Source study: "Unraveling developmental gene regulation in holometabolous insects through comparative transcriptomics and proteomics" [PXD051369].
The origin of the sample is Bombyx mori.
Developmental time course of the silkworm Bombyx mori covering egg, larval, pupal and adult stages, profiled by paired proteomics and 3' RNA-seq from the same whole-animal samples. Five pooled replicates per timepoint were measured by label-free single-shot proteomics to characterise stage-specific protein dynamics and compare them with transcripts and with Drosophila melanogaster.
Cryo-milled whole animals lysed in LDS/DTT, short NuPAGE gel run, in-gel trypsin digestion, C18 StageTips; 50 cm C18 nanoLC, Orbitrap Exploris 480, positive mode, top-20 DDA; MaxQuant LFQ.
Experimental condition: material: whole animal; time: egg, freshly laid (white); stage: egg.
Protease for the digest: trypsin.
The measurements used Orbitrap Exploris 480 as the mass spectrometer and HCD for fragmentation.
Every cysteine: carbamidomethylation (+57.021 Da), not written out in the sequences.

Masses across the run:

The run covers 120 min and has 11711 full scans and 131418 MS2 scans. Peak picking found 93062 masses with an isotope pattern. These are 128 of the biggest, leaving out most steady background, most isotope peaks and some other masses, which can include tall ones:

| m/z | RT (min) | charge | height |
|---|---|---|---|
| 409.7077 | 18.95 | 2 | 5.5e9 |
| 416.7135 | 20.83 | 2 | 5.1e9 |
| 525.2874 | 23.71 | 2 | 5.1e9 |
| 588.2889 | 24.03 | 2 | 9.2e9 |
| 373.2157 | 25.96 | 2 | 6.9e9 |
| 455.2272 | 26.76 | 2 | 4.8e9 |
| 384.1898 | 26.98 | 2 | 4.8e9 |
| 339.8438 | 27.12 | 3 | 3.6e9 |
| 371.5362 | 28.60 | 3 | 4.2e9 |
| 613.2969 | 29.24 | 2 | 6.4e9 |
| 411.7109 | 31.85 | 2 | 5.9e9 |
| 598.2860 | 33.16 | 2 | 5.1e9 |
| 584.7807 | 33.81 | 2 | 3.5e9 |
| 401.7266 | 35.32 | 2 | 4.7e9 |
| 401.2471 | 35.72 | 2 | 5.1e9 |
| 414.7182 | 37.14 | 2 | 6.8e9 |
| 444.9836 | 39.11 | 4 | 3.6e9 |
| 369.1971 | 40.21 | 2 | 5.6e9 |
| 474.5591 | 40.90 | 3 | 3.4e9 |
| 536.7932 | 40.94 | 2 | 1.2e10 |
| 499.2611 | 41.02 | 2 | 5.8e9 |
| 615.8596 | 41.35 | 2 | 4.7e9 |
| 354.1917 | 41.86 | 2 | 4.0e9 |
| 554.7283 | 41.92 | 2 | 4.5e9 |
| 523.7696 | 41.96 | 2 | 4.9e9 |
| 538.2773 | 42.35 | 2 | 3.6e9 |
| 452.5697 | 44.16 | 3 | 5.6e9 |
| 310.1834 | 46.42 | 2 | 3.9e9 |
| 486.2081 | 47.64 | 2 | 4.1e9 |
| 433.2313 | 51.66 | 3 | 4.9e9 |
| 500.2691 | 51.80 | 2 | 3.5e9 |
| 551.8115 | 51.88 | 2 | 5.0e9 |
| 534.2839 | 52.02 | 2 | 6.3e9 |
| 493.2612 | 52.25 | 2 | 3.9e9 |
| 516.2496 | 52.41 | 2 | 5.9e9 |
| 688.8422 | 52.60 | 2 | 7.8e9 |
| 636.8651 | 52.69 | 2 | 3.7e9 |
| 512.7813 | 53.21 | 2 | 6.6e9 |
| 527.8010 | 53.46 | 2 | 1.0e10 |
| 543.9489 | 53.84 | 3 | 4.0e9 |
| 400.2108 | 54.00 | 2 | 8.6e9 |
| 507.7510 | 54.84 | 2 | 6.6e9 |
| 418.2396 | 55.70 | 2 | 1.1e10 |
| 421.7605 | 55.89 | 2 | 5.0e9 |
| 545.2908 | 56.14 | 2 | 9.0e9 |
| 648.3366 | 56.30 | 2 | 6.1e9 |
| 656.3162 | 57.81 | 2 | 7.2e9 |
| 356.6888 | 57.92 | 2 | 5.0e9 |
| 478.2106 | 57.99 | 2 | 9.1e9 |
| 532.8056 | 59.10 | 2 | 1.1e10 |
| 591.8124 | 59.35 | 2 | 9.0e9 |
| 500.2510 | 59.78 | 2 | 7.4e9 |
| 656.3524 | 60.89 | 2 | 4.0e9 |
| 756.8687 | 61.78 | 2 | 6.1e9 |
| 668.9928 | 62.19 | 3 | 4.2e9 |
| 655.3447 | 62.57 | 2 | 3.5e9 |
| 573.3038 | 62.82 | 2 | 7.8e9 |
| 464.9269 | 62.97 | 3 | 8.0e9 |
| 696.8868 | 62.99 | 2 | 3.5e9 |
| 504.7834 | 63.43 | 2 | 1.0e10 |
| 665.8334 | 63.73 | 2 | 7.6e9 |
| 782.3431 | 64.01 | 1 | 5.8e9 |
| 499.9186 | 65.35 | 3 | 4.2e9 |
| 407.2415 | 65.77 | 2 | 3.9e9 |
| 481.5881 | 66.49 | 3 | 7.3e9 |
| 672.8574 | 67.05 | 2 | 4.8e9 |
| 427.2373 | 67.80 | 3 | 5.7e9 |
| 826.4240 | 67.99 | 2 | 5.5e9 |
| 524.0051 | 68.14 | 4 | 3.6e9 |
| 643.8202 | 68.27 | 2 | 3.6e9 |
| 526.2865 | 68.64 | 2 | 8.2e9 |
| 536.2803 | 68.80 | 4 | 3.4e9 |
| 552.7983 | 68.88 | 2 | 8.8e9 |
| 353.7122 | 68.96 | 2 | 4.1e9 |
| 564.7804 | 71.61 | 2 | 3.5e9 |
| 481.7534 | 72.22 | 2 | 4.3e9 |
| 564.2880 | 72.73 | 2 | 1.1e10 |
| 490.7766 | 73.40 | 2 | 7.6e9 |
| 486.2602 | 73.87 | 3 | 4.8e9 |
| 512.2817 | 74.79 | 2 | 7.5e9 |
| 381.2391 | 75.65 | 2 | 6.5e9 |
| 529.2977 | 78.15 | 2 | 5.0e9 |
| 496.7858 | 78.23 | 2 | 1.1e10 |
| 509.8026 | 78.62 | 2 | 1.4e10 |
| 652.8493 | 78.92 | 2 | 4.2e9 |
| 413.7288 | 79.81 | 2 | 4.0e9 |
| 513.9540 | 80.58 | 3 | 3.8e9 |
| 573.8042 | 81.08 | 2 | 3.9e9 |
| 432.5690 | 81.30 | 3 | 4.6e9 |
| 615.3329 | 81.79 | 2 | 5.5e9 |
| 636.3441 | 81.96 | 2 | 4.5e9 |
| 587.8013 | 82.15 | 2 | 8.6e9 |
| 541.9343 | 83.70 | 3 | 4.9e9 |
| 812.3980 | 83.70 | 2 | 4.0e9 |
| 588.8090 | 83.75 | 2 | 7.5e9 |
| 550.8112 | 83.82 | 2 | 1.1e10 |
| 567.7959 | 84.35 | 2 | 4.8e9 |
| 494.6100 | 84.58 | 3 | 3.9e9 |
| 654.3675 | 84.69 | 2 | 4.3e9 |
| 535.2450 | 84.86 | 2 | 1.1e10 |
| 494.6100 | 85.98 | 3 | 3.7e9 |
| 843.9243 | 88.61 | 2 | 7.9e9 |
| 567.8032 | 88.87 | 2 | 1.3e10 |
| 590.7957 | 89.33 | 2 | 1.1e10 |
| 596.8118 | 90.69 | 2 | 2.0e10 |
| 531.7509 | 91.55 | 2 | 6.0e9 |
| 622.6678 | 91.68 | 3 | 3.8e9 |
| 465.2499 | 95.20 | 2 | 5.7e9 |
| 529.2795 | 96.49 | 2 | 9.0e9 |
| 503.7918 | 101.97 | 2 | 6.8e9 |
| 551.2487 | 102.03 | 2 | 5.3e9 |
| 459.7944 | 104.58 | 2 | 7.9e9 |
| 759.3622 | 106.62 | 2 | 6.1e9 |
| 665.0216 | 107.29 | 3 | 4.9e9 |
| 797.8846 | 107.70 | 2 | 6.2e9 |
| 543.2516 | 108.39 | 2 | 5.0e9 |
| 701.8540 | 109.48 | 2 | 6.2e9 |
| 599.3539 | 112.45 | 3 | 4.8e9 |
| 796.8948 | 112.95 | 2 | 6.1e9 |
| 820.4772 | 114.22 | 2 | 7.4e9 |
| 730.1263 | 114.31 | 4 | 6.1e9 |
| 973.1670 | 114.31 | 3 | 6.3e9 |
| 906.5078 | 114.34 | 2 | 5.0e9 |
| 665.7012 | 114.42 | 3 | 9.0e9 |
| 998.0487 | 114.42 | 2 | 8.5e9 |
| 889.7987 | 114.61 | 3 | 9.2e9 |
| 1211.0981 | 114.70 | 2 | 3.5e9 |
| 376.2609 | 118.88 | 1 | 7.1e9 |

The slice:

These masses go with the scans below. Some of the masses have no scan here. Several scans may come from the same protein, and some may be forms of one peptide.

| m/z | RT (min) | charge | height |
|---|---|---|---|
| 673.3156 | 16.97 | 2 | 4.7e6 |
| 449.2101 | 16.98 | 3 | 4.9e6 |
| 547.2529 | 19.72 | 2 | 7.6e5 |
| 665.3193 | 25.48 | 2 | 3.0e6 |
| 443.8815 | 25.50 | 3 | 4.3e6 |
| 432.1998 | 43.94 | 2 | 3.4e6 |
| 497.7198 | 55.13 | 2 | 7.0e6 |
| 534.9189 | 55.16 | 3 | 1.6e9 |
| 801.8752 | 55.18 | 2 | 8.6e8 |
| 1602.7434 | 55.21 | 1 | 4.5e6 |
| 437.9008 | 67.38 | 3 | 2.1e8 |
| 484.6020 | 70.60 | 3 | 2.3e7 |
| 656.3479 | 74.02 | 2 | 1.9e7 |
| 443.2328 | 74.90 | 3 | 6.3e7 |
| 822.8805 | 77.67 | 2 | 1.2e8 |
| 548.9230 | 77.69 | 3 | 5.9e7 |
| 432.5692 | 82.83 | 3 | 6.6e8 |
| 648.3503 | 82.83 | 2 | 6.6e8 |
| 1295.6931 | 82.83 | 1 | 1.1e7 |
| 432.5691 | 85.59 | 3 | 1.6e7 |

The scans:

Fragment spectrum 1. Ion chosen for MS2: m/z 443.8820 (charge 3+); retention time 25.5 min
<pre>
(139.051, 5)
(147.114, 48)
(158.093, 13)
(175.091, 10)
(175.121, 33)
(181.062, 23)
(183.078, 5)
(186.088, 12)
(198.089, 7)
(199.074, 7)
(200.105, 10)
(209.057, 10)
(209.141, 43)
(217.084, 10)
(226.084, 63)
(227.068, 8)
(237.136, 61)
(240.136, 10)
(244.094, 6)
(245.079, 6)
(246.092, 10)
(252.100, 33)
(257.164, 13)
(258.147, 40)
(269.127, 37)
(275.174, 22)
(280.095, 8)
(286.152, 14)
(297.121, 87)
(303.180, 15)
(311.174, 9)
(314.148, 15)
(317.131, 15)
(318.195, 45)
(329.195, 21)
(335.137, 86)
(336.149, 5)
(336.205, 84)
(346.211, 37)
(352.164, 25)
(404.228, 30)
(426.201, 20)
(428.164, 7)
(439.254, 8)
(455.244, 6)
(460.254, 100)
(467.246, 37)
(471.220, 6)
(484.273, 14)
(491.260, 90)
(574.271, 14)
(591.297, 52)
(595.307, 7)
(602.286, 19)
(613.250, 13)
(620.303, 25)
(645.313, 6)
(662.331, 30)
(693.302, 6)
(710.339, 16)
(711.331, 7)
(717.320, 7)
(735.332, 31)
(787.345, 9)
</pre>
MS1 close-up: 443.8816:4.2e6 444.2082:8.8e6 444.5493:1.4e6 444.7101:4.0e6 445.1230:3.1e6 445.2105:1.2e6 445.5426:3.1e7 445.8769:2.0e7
Assignment: HVVMQDESTQR - 99%
Source protein: Vitellogenin (VG, Q27309)
Annotated peaks: [(158.093, "y1-NH3"), (175.121, "y1"), (209.141, "a2"), (237.136, "b2"), (286.152, "y2-NH3"), (303.180, "y2"), (318.195, "b3-H2O"), (336.205, "b3"), (404.228, "y3"), (439.254, "a4"), (467.246, "b4"), (491.260, "y4"), (595.307, "b5"), (620.303, "y5"), (693.302, "b6-NH3"), (710.339, "b6"), (717.320, "y6-H2O"), (735.332, "y6")]

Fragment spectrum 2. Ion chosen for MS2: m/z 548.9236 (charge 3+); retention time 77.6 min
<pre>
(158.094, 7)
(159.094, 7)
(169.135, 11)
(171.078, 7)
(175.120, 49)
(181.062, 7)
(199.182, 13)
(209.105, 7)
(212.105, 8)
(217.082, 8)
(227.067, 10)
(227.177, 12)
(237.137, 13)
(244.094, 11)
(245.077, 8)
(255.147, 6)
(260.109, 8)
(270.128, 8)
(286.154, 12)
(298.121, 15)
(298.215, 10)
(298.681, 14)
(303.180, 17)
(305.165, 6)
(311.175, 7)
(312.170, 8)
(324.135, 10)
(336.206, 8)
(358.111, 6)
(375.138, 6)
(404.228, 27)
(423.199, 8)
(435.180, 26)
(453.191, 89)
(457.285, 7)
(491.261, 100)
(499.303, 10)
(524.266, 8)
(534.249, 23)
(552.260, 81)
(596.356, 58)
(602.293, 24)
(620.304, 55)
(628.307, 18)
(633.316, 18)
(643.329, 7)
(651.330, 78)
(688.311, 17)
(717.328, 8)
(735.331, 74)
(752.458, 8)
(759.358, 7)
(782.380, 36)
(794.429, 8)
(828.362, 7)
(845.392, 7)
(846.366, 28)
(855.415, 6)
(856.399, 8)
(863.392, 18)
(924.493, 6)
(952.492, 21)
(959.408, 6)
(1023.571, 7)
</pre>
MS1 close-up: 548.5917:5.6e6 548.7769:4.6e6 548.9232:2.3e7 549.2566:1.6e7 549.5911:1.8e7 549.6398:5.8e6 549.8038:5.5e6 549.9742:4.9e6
Against scan 1, this peptide measures about 315.12 Da heavier. The peaks in common include scan 1's y1, y2, y3, y4, y5 and y6. Moved by the same mass: scan 1's b2 to 552.260 (b4 here), b3 to 651.330 (b5 here).
Assignment: (ac)-SWHVVMQDESTQR - 90%
Source protein: Vitellogenin (VG, Q27309)
Annotated peaks: [(158.094, "y1-NH3"), (159.094, "immonium W"), (175.120, "y1"), (217.082, "internal-ES"), (227.067, "internal-DE-H2O"), (237.137, "internal-HV"), (244.094, "internal-QD"), (245.077, "internal-DE"), (260.109, "internal-MQ"), (286.154, "y2-NH3"), (298.121, "b2-H2O"), (303.180, "y2"), (336.206, "internal-HVV"), (375.138, "internal-MQD"), (404.228, "y3"), (435.180, "b3-H2O"), (453.191, "b3"), (491.261, "y4"), (524.266, "a4"), (534.249, "b4-H2O"), (552.260, "b4"), (602.293, "y5-H2O"), (620.304, "y5"), (633.316, "b5-H2O"), (651.330, "b5"), (717.328, "y6-H2O"), (735.331, "y6"), (846.366, "y7-NH3"), (863.392, "y7")]

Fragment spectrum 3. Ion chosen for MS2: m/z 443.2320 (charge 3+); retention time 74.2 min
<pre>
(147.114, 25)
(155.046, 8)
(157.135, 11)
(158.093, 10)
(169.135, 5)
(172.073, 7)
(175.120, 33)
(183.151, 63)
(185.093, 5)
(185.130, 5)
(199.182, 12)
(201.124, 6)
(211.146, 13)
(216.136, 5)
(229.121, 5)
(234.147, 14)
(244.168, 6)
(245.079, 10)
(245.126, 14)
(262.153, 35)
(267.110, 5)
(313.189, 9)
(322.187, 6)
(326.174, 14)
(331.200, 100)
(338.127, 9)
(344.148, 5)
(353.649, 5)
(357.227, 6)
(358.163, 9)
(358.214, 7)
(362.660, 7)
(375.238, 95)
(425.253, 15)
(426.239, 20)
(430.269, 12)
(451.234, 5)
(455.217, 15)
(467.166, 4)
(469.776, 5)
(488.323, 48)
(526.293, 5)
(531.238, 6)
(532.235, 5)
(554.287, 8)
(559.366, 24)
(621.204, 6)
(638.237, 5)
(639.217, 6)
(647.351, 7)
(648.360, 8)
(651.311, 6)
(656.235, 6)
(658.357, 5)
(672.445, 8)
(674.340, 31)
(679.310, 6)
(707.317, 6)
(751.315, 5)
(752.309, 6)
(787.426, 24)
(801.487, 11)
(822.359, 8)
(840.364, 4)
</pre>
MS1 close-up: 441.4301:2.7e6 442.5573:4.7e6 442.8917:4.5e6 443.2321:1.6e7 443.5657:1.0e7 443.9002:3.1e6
Assignment: GNW(diox)HELAILSR - 90%
Source protein: Vitellogenin (VG, Q27309)
Annotated peaks: [(155.046, "b2-NH3"), (158.093, "y1-NH3"), (172.073, "b2"), (175.120, "y1"), (245.126, "y2-NH3"), (262.153, "y2"), (357.227, "y3-H2O"), (358.214, "y3-NH3"), (375.238, "y3"), (451.234, "internal-HELA"), (469.776, "y8^2+"), (488.323, "y4"), (638.237, "b5-H2O"), (639.217, "b5-NH3"), (672.445, "y6"), (751.315, "b6-H2O"), (752.309, "b6-NH3"), (801.487, "y7"), (822.359, "b7-H2O"), (840.364, "b7")]

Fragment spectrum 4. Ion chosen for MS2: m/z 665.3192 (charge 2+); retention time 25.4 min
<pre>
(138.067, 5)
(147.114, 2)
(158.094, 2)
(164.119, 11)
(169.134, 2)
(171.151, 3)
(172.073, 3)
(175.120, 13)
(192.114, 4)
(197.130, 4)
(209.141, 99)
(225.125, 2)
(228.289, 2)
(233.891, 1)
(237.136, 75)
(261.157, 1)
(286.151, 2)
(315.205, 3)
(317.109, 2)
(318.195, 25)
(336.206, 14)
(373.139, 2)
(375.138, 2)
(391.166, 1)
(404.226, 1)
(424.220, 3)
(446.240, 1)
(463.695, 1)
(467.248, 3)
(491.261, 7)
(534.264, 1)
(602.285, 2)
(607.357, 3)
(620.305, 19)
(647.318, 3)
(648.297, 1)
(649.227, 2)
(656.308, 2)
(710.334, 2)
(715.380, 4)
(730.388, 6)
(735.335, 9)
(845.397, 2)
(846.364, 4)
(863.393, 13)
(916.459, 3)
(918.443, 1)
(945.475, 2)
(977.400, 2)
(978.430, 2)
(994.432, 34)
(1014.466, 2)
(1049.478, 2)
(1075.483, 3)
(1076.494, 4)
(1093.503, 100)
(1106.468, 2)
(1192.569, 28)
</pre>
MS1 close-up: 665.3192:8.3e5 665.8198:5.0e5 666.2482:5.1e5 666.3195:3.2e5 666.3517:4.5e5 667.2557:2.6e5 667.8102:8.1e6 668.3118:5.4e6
Same neutral mass as scan 1, in a different charge state and at about the same time. Recurring here: that scan's b3, b4, b6, y1, y3, y4, y5 and y6.
Assignment: HVVMQDESTQR - 99%
Source protein: Vitellogenin (VG, Q27309)
Annotated peaks: [(158.094, "y1-NH3"), (175.120, "y1"), (209.141, "a2"), (237.136, "b2"), (286.151, "y2-NH3"), (318.195, "b3-H2O"), (336.206, "b3"), (373.139, "internal-QDE"), (375.138, "internal-MQD"), (404.226, "y3"), (467.248, "b4"), (491.261, "y4"), (620.305, "y5"), (656.308, "prec-H2O^2+"), (710.334, "b6"), (735.335, "y6"), (846.364, "y7-NH3"), (863.393, "y7"), (977.400, "y8-NH3"), (994.432, "y8"), (1075.483, "y9-H2O"), (1093.503, "y9"), (1192.569, "y10")]

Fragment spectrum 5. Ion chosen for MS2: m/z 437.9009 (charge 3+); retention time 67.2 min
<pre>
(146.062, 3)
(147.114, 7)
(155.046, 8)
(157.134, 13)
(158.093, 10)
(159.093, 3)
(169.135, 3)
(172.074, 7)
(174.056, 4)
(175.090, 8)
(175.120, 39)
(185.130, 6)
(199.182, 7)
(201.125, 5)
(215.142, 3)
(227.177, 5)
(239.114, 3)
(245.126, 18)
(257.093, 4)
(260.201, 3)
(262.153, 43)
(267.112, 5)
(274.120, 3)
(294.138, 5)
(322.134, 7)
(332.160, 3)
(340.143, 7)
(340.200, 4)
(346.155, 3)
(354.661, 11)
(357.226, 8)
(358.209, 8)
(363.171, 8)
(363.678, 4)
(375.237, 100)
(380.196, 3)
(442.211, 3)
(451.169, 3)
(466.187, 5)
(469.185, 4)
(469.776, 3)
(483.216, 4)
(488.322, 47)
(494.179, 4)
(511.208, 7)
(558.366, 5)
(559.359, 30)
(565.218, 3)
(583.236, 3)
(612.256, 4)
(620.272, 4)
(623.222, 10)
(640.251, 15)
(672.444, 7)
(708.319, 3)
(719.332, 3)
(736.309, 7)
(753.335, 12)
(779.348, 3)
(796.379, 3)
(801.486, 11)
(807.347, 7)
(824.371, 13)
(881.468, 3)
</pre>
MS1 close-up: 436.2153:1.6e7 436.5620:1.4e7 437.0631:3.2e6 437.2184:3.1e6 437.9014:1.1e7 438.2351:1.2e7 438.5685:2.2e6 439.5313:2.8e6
Relative to scan 3, the neutral mass is about 15.99 Da lighter. Shared peaks include that scan's b2, y1, y2, y3, y4, y6, y7 and y8^2+. Shifted by that mass: that scan's b7 to 824.371.
Assignment: GNW(ox)HELAILSR - 70%; GNWH(ox)ELAILSR - 5%
Source protein: Vitellogenin (VG, Q27309), if the peptide is right
Annotated peaks (best match): [(155.046, "b2-NH3"), (157.134, "internal-LA-CO"), (158.093, "y1-NH3"), (159.093, "immonium W"), (172.074, "b2"), (175.120, "y1"), (185.130, "internal-LA"), (199.182, "internal-IL-CO"), (201.125, "internal-LS"), (227.177, "internal-IL"), (239.114, "internal-HE-CO"), (245.126, "y2-NH3"), (262.153, "y2"), (267.112, "internal-HE"), (340.143, "internal-W(ox)H"), (346.155, "a3"), (357.226, "y3-H2O"), (358.209, "y3-NH3"), (375.237, "y3"), (380.196, "internal-HEL"), (469.185, "internal-W(ox)HE"), (469.776, "y8^2+"), (488.322, "y4"), (494.179, "b4-NH3"), (511.208, "b4"), (559.359, "y5"), (612.256, "a5"), (623.222, "b5-NH3"), (640.251, "b5"), (672.444, "y6"), (736.309, "b6-NH3"), (753.335, "b6"), (796.379, "a7"), (801.486, "y7"), (807.347, "b7-NH3"), (824.371, "b7")]

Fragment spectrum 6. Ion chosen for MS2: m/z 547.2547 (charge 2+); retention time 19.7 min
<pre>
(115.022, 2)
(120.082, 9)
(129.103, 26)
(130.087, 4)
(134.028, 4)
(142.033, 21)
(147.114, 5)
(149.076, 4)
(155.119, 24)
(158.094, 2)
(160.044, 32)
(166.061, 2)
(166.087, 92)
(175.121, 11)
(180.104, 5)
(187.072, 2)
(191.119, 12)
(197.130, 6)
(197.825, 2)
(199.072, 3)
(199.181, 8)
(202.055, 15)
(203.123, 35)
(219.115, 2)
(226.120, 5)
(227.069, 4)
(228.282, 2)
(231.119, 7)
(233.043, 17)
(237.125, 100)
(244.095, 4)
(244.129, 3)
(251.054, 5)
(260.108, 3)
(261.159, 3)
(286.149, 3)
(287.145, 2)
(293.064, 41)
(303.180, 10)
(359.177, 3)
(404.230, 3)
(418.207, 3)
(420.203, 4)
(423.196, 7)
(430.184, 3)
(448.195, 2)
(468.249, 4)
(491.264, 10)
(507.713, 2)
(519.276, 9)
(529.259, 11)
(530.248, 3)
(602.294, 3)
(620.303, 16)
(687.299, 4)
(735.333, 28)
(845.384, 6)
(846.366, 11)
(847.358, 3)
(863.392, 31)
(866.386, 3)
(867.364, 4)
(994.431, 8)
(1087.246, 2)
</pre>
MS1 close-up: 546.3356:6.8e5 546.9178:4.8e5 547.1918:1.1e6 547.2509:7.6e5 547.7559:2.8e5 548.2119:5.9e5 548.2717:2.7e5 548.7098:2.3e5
Compared with scan 4, this peptide measures about 236.13 Da lighter. Shared peaks include scan 4's y1, y3, y4, y5, y6, y7 and y8. Moved by the same mass: that scan's b4 to 231.119 (b2 here).
Assignment: VMQDESTQR - 99%
Source protein: Vitellogenin (VG, Q27309)
Annotated peaks: [(158.094, "y1-NH3"), (175.121, "y1"), (203.123, "a2"), (231.119, "b2"), (237.125, "y4-H2O^2+"), (244.095, "internal-QD"), (260.108, "internal-MQ"), (286.149, "y2-NH3"), (303.180, "y2"), (359.177, "b3"), (404.230, "y3"), (423.196, "y7-H2O^2+"), (491.264, "y4"), (602.294, "y5-H2O"), (620.303, "y5"), (735.333, "y6"), (845.384, "y7-H2O"), (846.366, "y7-NH3"), (863.392, "y7"), (994.431, "y8")]

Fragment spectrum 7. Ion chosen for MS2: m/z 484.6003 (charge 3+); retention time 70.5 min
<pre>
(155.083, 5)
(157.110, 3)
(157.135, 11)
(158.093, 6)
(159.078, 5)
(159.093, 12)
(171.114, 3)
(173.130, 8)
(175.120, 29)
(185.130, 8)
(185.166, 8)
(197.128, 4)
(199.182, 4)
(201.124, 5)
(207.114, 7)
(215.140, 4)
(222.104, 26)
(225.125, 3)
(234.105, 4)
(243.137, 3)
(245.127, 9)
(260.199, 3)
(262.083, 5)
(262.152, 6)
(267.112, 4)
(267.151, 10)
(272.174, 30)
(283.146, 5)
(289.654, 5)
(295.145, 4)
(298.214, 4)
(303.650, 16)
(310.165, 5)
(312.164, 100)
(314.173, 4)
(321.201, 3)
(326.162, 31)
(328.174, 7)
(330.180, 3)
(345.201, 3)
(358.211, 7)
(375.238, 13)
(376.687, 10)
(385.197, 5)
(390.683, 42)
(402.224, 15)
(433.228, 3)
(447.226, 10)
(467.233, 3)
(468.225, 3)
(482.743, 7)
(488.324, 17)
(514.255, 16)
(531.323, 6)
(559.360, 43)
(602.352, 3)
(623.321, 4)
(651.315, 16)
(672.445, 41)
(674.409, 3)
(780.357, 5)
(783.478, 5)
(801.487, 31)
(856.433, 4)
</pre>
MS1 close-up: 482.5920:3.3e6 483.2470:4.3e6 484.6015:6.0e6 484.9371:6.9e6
Compared with scan 3, the neutral mass is about 124.10 Da heavier. The peaks in common include scan 3's y1, y2, y3, y4, y6 and y7.
Assignment: RGNWHELAILSR - 90%
Source protein: Vitellogenin (VG, Q27309)
Annotated peaks: [(157.110, "y1-H2O"), (157.135, "internal-LA-CO"), (158.093, "y1-NH3"), (159.093, "immonium W"), (173.130, "internal-LS-CO"), (175.120, "y1"), (185.130, "internal-LA"), (201.124, "internal-LS"), (215.140, "internal-EL-CO"), (225.125, "internal-EL-H2O"), (243.137, "internal-EL"), (245.127, "y2-NH3"), (262.152, "y2"), (267.112, "internal-HE"), (298.214, "internal-LAI"), (310.165, "b3-H2O"), (314.173, "internal-ELA"), (326.162, "b5^2+"), (328.174, "b3"), (358.211, "y3-NH3"), (375.238, "y3"), (390.683, "b6^2+"), (447.226, "b7^2+"), (482.743, "b8^2+"), (488.324, "y4"), (514.255, "b4"), (559.360, "y5"), (623.321, "a5"), (651.315, "b5"), (672.445, "y6"), (780.357, "b6"), (783.478, "y7-H2O"), (801.487, "y7")]

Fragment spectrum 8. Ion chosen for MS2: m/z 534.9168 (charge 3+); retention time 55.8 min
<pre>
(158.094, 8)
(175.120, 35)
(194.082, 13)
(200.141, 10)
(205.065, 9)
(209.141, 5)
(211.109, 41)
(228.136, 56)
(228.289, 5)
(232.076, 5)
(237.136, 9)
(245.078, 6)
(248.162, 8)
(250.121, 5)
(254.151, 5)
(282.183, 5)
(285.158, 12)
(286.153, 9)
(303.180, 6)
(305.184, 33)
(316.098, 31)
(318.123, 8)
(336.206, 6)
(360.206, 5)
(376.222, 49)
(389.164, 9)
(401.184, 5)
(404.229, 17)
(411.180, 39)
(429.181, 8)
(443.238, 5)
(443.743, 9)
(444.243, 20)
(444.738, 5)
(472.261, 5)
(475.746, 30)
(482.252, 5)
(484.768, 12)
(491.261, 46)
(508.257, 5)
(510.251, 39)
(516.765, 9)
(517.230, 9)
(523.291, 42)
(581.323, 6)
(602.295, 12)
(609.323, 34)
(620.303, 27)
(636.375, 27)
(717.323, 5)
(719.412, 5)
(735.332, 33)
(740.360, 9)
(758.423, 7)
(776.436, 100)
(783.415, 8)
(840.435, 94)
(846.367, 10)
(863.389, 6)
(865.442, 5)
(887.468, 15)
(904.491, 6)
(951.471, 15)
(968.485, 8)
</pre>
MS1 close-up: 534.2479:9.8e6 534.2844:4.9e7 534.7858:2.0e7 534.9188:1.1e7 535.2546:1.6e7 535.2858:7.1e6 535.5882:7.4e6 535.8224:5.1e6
Against scan 2, this peptide measures about 42.02 Da lighter. The peaks in common include that scan's y1, y2, y3, y4, y5, y6 and y7. Shifted by that mass: scan 2's b3 to 411.180, b4 to 510.251, b5 to 609.323.
Assignment: SWHVVMQDESTQR - 99%
Source protein: Vitellogenin (VG, Q27309)
Annotated peaks: [(158.094, "y1-NH3"), (175.120, "y1"), (286.153, "y2-NH3"), (303.180, "y2"), (336.206, "internal-HVV"), (404.229, "y3"), (411.180, "b3"), (482.252, "a4"), (491.261, "y4"), (510.251, "b4"), (581.323, "a5"), (602.295, "y5-H2O"), (609.323, "b5"), (620.303, "y5"), (717.323, "y6-H2O"), (735.332, "y6"), (740.360, "b6"), (846.367, "y7-NH3"), (863.389, "y7")]
Probably co-isolated: VQGM(ox)LFAGTK (2+), giving b2 228.136, y2 248.162, b3 285.158, y3 305.184, y4 376.222, y5 523.291, y6 636.375, y7 783.415, y8 840.435

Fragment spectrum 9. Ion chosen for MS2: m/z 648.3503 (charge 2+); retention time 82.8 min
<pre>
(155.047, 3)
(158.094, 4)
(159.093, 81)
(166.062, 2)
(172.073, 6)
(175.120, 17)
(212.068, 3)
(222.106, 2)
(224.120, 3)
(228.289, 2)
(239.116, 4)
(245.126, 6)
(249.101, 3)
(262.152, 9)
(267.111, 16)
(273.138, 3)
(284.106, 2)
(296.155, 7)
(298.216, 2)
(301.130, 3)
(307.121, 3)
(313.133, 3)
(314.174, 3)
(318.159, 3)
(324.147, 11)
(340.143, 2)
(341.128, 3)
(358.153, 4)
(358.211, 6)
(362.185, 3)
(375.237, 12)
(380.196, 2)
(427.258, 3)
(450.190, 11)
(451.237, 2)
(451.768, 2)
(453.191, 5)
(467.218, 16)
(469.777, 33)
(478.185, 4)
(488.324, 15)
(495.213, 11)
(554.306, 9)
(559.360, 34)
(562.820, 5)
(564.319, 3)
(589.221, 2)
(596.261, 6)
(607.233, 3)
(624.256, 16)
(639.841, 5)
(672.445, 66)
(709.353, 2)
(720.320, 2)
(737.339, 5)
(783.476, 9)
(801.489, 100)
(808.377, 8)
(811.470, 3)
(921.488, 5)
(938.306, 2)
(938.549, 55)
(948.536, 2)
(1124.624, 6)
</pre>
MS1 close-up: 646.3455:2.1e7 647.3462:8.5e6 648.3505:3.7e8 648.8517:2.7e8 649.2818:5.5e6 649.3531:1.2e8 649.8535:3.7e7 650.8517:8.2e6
Relative to scan 3, the neutral mass is about 31.99 Da lighter. Recurring here: scan 3's b2, y1, y2, y3, y4, y6, y7 and y8^2+. Shifted by that mass: that scan's b7 to 808.377.
Assignment: GNWHELAILSR - 99%
Source protein: Vitellogenin (VG, Q27309)
Annotated peaks: [(155.047, "b2-NH3"), (158.094, "y1-NH3"), (159.093, "immonium W"), (172.073, "b2"), (175.120, "y1"), (239.116, "internal-HE-CO"), (245.126, "y2-NH3"), (249.101, "internal-HE-H2O"), (262.152, "y2"), (267.111, "internal-HE"), (273.138, "internal-NW-CO"), (296.155, "internal-WH-CO"), (298.216, "internal-LAI"), (301.130, "internal-NW"), (314.174, "internal-ELA"), (324.147, "internal-WH"), (340.143, "b3-H2O"), (341.128, "b3-NH3"), (358.153, "b3"), (358.211, "y3-NH3"), (362.185, "internal-HEL-H2O"), (375.237, "y3"), (380.196, "internal-HEL"), (427.258, "internal-ELAI"), (453.191, "internal-WHE"), (467.218, "a4"), (469.777, "y8^2+"), (478.185, "b4-NH3"), (488.324, "y4"), (495.213, "b4"), (554.306, "y9-NH3^2+"), (559.360, "y5"), (562.820, "y9^2+"), (596.261, "a5"), (607.233, "b5-NH3"), (624.256, "b5"), (639.841, "prec-NH3^2+"), (672.445, "y6"), (720.320, "b6-NH3"), (737.339, "b6"), (783.476, "y7-H2O"), (801.489, "y7"), (808.377, "b7"), (938.549, "y8"), (1124.624, "y9")]

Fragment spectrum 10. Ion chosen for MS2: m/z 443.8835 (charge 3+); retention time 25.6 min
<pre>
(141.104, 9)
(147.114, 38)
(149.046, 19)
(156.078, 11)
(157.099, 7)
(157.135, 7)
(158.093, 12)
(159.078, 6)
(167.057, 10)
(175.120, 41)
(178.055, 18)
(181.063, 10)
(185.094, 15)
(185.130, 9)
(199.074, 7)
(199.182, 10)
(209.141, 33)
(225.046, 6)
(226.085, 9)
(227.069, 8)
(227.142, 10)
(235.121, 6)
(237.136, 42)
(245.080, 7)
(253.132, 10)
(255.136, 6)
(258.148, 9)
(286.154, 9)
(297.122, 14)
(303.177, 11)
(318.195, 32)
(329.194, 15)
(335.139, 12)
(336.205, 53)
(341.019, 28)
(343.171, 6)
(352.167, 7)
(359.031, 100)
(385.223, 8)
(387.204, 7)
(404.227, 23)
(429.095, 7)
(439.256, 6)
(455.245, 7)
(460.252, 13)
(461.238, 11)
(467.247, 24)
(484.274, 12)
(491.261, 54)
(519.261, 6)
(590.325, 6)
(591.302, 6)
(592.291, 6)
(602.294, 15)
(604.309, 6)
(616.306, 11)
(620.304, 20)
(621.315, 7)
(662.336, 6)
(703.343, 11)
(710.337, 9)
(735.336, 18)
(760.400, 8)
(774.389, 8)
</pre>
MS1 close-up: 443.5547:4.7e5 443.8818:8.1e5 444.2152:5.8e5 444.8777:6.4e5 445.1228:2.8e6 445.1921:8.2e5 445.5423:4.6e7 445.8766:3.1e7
The same precursor as scan 1 and at about the same time. Shared peaks include that scan's b4, b6, y1, y2, y3, y4, y5 and y6.
Assignment: HVVMQDESTQR - 99%
Source protein: Vitellogenin (VG, Q27309)
Annotated peaks: [(158.093, "y1-NH3"), (175.120, "y1"), (209.141, "a2"), (227.069, "internal-DE-H2O"), (237.136, "b2"), (245.080, "internal-DE"), (286.154, "y2-NH3"), (303.177, "y2"), (318.195, "b3-H2O"), (336.205, "b3"), (387.204, "y3-NH3"), (404.227, "y3"), (467.247, "b4"), (491.261, "y4"), (602.294, "y5-H2O"), (620.304, "y5"), (710.337, "b6"), (735.336, "y6")]

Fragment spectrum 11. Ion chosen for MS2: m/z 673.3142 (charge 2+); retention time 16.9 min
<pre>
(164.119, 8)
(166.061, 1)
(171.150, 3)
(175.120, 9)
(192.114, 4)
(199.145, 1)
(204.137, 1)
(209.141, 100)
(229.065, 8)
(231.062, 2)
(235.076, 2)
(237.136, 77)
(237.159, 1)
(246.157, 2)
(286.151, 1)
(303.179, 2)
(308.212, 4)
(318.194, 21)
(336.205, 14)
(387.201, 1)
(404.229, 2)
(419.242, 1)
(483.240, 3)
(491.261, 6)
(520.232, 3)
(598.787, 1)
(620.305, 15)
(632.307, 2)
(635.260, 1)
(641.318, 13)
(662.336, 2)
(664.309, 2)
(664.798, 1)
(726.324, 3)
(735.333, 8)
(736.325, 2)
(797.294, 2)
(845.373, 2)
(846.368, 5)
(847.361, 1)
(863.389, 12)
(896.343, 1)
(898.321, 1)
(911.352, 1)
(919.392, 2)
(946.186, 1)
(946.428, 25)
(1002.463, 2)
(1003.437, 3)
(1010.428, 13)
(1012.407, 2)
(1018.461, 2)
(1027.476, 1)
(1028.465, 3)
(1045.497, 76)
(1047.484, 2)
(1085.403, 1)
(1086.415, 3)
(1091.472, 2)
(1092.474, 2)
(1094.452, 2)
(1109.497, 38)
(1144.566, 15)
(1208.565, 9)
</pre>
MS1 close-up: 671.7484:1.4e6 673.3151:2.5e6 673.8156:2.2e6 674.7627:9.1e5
Relative to scan 10, the neutral mass is about 15.99 Da heavier. Shared peaks include scan 10's b2, b3, y1, y2, y3, y4, y5 and y6. Shifted by that mass: that scan's b4 to 483.240, b6 to 726.324.
Assignment: HVVM(ox)QDESTQR - 99%
Source protein: Vitellogenin (VG, Q27309)
Annotated peaks: [(171.150, "internal-VV-CO"), (175.120, "y1"), (199.145, "internal-VV"), (209.141, "a2"), (237.136, "b2"), (286.151, "y2-NH3"), (303.179, "y2"), (308.212, "a3"), (318.194, "b3-H2O"), (336.205, "b3"), (387.201, "y3-NH3"), (404.229, "y3"), (419.242, "b4-CH4SO"), (483.240, "b4"), (491.261, "y4"), (620.305, "y5"), (641.318, "prec-CH4SO^2+"), (664.309, "prec-H2O^2+"), (664.798, "prec-NH3^2+"), (726.324, "b6"), (735.333, "y6"), (845.373, "y7-H2O"), (846.368, "y7-NH3"), (863.389, "y7"), (946.428, "y8-CH4SO"), (1010.428, "y8"), (1045.497, "y9-CH4SO"), (1092.474, "y9-NH3"), (1109.497, "y9"), (1144.566, "y10-CH4SO"), (1208.565, "y10")]

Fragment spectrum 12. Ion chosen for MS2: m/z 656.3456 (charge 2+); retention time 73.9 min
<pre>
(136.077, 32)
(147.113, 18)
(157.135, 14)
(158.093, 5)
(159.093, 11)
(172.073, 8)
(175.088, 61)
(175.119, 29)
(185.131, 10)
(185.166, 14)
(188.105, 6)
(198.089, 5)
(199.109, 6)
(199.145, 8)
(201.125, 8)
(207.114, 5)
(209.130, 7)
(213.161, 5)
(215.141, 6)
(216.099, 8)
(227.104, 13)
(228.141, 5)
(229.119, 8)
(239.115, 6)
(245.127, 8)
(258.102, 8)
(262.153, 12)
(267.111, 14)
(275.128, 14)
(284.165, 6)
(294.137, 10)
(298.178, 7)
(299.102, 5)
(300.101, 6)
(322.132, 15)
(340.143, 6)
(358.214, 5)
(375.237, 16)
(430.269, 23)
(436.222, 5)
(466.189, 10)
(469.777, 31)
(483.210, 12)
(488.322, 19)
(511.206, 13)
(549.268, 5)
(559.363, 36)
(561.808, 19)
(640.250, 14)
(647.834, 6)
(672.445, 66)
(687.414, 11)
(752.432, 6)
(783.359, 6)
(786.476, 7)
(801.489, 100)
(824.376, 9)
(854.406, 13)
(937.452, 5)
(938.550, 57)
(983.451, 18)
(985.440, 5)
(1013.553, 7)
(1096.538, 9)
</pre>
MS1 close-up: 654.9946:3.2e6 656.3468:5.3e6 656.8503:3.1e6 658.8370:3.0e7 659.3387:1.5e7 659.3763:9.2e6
Compared with scan 9, the neutral mass is about 15.99 Da heavier. Shared peaks include scan 9's y2, y3, y4, y5, y6, y7, y8 and y8^2+. Shifted by that mass: scan 9's b4 to 511.206, b5 to 640.250, b7 to 824.376.
Assignment: GNW(ox)HELAILSR - 90%
Source protein: Vitellogenin (VG, Q27309)
Annotated peaks: [(157.135, "internal-LA-CO"), (158.093, "y1-NH3"), (159.093, "immonium W"), (172.073, "b2"), (175.119, "y1"), (185.131, "internal-LA"), (201.125, "internal-LS"), (239.115, "internal-HE-CO"), (245.127, "y2-NH3"), (262.153, "y2"), (267.111, "internal-HE"), (340.143, "internal-W(ox)H"), (358.214, "y3-NH3"), (375.237, "y3"), (469.777, "y8^2+"), (483.210, "a4"), (488.322, "y4"), (511.206, "b4"), (559.363, "y5"), (561.808, "y9-H2O^2+"), (640.250, "b5"), (647.834, "prec-NH3^2+"), (672.445, "y6"), (801.489, "y7"), (824.376, "b7"), (937.452, "b8"), (938.550, "y8")]

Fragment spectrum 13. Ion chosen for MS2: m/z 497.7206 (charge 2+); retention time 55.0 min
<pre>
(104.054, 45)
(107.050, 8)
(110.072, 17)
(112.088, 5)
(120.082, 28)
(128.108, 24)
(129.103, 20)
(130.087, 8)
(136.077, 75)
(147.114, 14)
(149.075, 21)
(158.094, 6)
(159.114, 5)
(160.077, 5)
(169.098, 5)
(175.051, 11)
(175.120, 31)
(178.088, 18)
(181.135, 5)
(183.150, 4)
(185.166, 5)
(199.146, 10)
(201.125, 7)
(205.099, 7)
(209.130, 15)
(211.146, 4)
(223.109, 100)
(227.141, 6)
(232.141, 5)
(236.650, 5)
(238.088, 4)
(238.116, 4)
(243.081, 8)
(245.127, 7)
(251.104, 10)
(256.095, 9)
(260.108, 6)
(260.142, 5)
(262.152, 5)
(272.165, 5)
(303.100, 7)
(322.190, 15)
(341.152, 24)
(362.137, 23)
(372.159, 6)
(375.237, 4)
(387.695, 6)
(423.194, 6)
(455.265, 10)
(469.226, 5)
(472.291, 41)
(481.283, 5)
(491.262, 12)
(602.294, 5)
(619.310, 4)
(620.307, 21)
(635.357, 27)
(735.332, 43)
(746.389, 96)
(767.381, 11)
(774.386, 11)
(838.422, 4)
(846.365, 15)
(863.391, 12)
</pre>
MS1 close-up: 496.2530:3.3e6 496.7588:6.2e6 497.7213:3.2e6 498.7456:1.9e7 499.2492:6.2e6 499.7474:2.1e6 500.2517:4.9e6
Relative to scan 6, the neutral mass is about 99.07 Da lighter. Shared peaks include scan 6's y1, y4, y5, y6 and y7. Moved by the same mass: scan 6's b3 to 260.108 (b2 here).
Assignment: MQDESTQR - 99%
Source protein: Vitellogenin (VG, Q27309)
Annotated peaks: [(104.054, "immonium M"), (112.088, "immonium R-NH3"), (158.094, "y1-NH3"), (175.120, "y1"), (243.081, "b2-NH3"), (260.108, "b2"), (423.194, "y7-H2O^2+"), (491.262, "y4"), (602.294, "y5-H2O"), (620.307, "y5"), (735.332, "y6"), (846.365, "y7-NH3"), (863.391, "y7")]

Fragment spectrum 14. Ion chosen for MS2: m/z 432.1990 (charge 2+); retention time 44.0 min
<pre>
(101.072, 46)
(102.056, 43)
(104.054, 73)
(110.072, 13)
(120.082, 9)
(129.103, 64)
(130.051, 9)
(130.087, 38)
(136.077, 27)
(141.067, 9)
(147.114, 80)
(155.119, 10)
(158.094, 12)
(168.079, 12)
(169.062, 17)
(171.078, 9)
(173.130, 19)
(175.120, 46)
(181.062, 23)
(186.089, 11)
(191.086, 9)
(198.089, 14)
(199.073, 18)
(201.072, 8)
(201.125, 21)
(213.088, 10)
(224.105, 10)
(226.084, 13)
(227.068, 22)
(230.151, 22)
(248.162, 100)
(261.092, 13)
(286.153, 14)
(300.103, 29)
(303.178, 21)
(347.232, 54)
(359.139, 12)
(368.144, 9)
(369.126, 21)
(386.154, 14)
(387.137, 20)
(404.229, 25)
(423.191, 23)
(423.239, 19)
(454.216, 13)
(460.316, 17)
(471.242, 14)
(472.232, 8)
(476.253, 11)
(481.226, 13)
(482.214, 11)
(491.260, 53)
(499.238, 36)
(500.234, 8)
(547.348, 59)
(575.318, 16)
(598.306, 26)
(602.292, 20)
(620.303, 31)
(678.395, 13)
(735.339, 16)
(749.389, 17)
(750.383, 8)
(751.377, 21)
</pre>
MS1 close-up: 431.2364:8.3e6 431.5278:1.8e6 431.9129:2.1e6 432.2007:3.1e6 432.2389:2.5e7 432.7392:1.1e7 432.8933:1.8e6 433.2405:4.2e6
Compared with scan 13, the neutral mass is about 131.04 Da lighter. Recurring here: scan 13's y1, y4, y5 and y6.
Assignment: QDESTQR - 99%
Source protein: Vitellogenin (VG, Q27309)
Annotated peaks: [(101.072, "a1"), (102.056, "immonium E"), (158.094, "y1-NH3"), (175.120, "y1"), (226.084, "b2-H2O"), (227.068, "b2-NH3"), (286.153, "y2-NH3"), (303.178, "y2"), (404.229, "y3"), (423.191, "prec-H2O^2+"), (491.260, "y4"), (602.292, "y5-H2O"), (620.303, "y5"), (735.339, "y6")]

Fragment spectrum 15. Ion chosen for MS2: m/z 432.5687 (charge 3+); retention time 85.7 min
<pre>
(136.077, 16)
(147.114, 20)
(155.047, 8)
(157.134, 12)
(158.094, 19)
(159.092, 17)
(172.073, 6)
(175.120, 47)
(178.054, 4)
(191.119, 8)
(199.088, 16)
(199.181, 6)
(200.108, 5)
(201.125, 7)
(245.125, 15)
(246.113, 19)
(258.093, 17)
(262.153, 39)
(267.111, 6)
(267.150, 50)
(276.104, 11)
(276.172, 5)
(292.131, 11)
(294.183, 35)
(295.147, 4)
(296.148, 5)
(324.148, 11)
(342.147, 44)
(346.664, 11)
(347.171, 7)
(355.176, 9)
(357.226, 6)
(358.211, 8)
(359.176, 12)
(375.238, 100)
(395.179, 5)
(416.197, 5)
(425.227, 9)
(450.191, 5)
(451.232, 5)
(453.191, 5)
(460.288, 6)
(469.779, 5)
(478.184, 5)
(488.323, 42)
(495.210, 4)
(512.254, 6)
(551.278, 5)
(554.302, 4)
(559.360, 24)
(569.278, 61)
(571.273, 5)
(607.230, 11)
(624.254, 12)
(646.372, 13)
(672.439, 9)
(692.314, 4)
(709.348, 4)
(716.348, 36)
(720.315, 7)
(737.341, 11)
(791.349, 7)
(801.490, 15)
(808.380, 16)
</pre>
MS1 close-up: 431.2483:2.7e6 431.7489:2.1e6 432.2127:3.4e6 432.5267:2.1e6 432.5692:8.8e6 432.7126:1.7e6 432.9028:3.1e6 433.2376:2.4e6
The same neutral mass as scan 9, at another charge, but 3 min later. Recurring here: scan 9's y1, y2, y3, y4, y5, y6, y7 and y8^2+.
Assignment: GNWHELAILSR - 99%
Source protein: Vitellogenin (VG, Q27309)
Annotated peaks: [(155.047, "b2-NH3"), (158.094, "y1-NH3"), (159.092, "immonium W"), (172.073, "b2"), (175.120, "y1"), (201.125, "internal-LS"), (245.125, "y2-NH3"), (262.153, "y2"), (267.111, "internal-HE"), (324.148, "internal-WH"), (357.226, "y3-H2O"), (358.211, "y3-NH3"), (375.238, "y3"), (451.232, "internal-HELA"), (453.191, "internal-WHE"), (469.779, "y8^2+"), (478.184, "b4-NH3"), (488.323, "y4"), (495.210, "b4"), (554.302, "y9-NH3^2+"), (559.360, "y5"), (607.230, "b5-NH3"), (624.254, "b5"), (672.439, "y6"), (709.348, "a6"), (720.315, "b6-NH3"), (737.341, "b6"), (791.349, "b7-NH3"), (801.490, "y7"), (808.380, "b7")]

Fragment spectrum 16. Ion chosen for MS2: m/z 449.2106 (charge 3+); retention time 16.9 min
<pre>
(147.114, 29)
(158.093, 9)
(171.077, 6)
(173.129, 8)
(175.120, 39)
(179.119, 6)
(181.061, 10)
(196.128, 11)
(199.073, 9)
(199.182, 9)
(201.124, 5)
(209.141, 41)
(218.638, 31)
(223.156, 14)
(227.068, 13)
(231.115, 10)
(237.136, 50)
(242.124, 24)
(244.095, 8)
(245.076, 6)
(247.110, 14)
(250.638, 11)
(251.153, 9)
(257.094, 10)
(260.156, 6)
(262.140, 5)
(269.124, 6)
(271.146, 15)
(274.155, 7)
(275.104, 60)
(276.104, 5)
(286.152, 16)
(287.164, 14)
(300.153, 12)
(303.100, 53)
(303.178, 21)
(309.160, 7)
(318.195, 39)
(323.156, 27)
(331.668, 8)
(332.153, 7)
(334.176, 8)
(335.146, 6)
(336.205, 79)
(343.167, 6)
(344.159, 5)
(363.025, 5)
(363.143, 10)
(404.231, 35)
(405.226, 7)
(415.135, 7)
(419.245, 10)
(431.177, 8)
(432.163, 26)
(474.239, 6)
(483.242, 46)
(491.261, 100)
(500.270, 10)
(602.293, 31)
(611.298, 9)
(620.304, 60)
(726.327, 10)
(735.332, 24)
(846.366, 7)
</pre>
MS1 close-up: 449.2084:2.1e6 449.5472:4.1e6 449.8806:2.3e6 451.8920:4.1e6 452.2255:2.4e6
Same neutral mass as scan 11, in a different charge state and at about the same time. The peaks in common include that scan's b4, b6, y1, y2, y3, y4, y5 and y6.
Assignment: HVVM(ox)QDESTQR - 99%
Source protein: Vitellogenin (VG, Q27309)
Annotated peaks: [(158.093, "y1-NH3"), (175.120, "y1"), (209.141, "a2"), (227.068, "internal-DE-H2O"), (237.136, "b2"), (242.124, "b4^2+"), (244.095, "internal-QD"), (245.076, "internal-DE"), (247.110, "internal-VM(ox)"), (276.104, "internal-M(ox)Q"), (286.152, "y2-NH3"), (303.178, "y2"), (318.195, "b3-H2O"), (336.205, "b3"), (404.231, "y3"), (419.245, "b4-CH4SO"), (474.239, "y4-NH3"), (483.242, "b4"), (491.261, "y4"), (602.293, "y5-H2O"), (611.298, "b5"), (620.304, "y5"), (726.327, "b6"), (735.332, "y6"), (846.366, "y7-NH3")]

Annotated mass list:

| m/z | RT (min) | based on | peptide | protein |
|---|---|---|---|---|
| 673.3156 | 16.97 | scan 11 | HVVM(ox)QDESTQR | VG |
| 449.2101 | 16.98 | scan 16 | HVVM(ox)QDESTQR | VG |
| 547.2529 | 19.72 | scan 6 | VMQDESTQR | VG |
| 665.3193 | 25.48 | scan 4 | HVVMQDESTQR | VG |
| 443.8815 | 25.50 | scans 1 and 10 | HVVMQDESTQR | VG |
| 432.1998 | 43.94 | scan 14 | QDESTQR | VG |
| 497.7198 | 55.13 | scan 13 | MQDESTQR | VG |
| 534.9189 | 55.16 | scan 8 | SWHVVMQDESTQR | VG |
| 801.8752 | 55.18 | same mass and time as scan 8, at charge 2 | SWHVVMQDESTQR | VG |
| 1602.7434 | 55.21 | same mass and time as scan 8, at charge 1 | SWHVVMQDESTQR | VG |
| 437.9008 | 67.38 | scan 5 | GNW(ox)HELAILSR (uncertain) | VG, if the peptide is right |
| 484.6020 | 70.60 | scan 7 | RGNWHELAILSR | VG |
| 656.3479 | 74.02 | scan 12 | GNW(ox)HELAILSR | VG |
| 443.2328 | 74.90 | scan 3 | GNW(diox)HELAILSR | VG |
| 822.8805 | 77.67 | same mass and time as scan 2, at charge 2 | (ac)-SWHVVMQDESTQR | VG |
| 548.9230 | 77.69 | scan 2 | (ac)-SWHVVMQDESTQR | VG |
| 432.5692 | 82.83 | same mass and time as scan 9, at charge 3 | GNWHELAILSR | VG |
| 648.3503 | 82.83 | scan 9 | GNWHELAILSR | VG |
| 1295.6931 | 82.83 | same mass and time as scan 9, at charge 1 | GNWHELAILSR | VG |
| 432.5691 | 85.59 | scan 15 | GNWHELAILSR | VG |

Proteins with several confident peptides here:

- Scans 1, 2, 3, 4, 6, 7, 8, 9, 10, 11, 12, 13, 14, 15 and 16: 7 peptides of Vitellogenin (VG, Q27309). These scans cover residues 1473-1496 of its 1782 residues. Scan 5 may belong here too.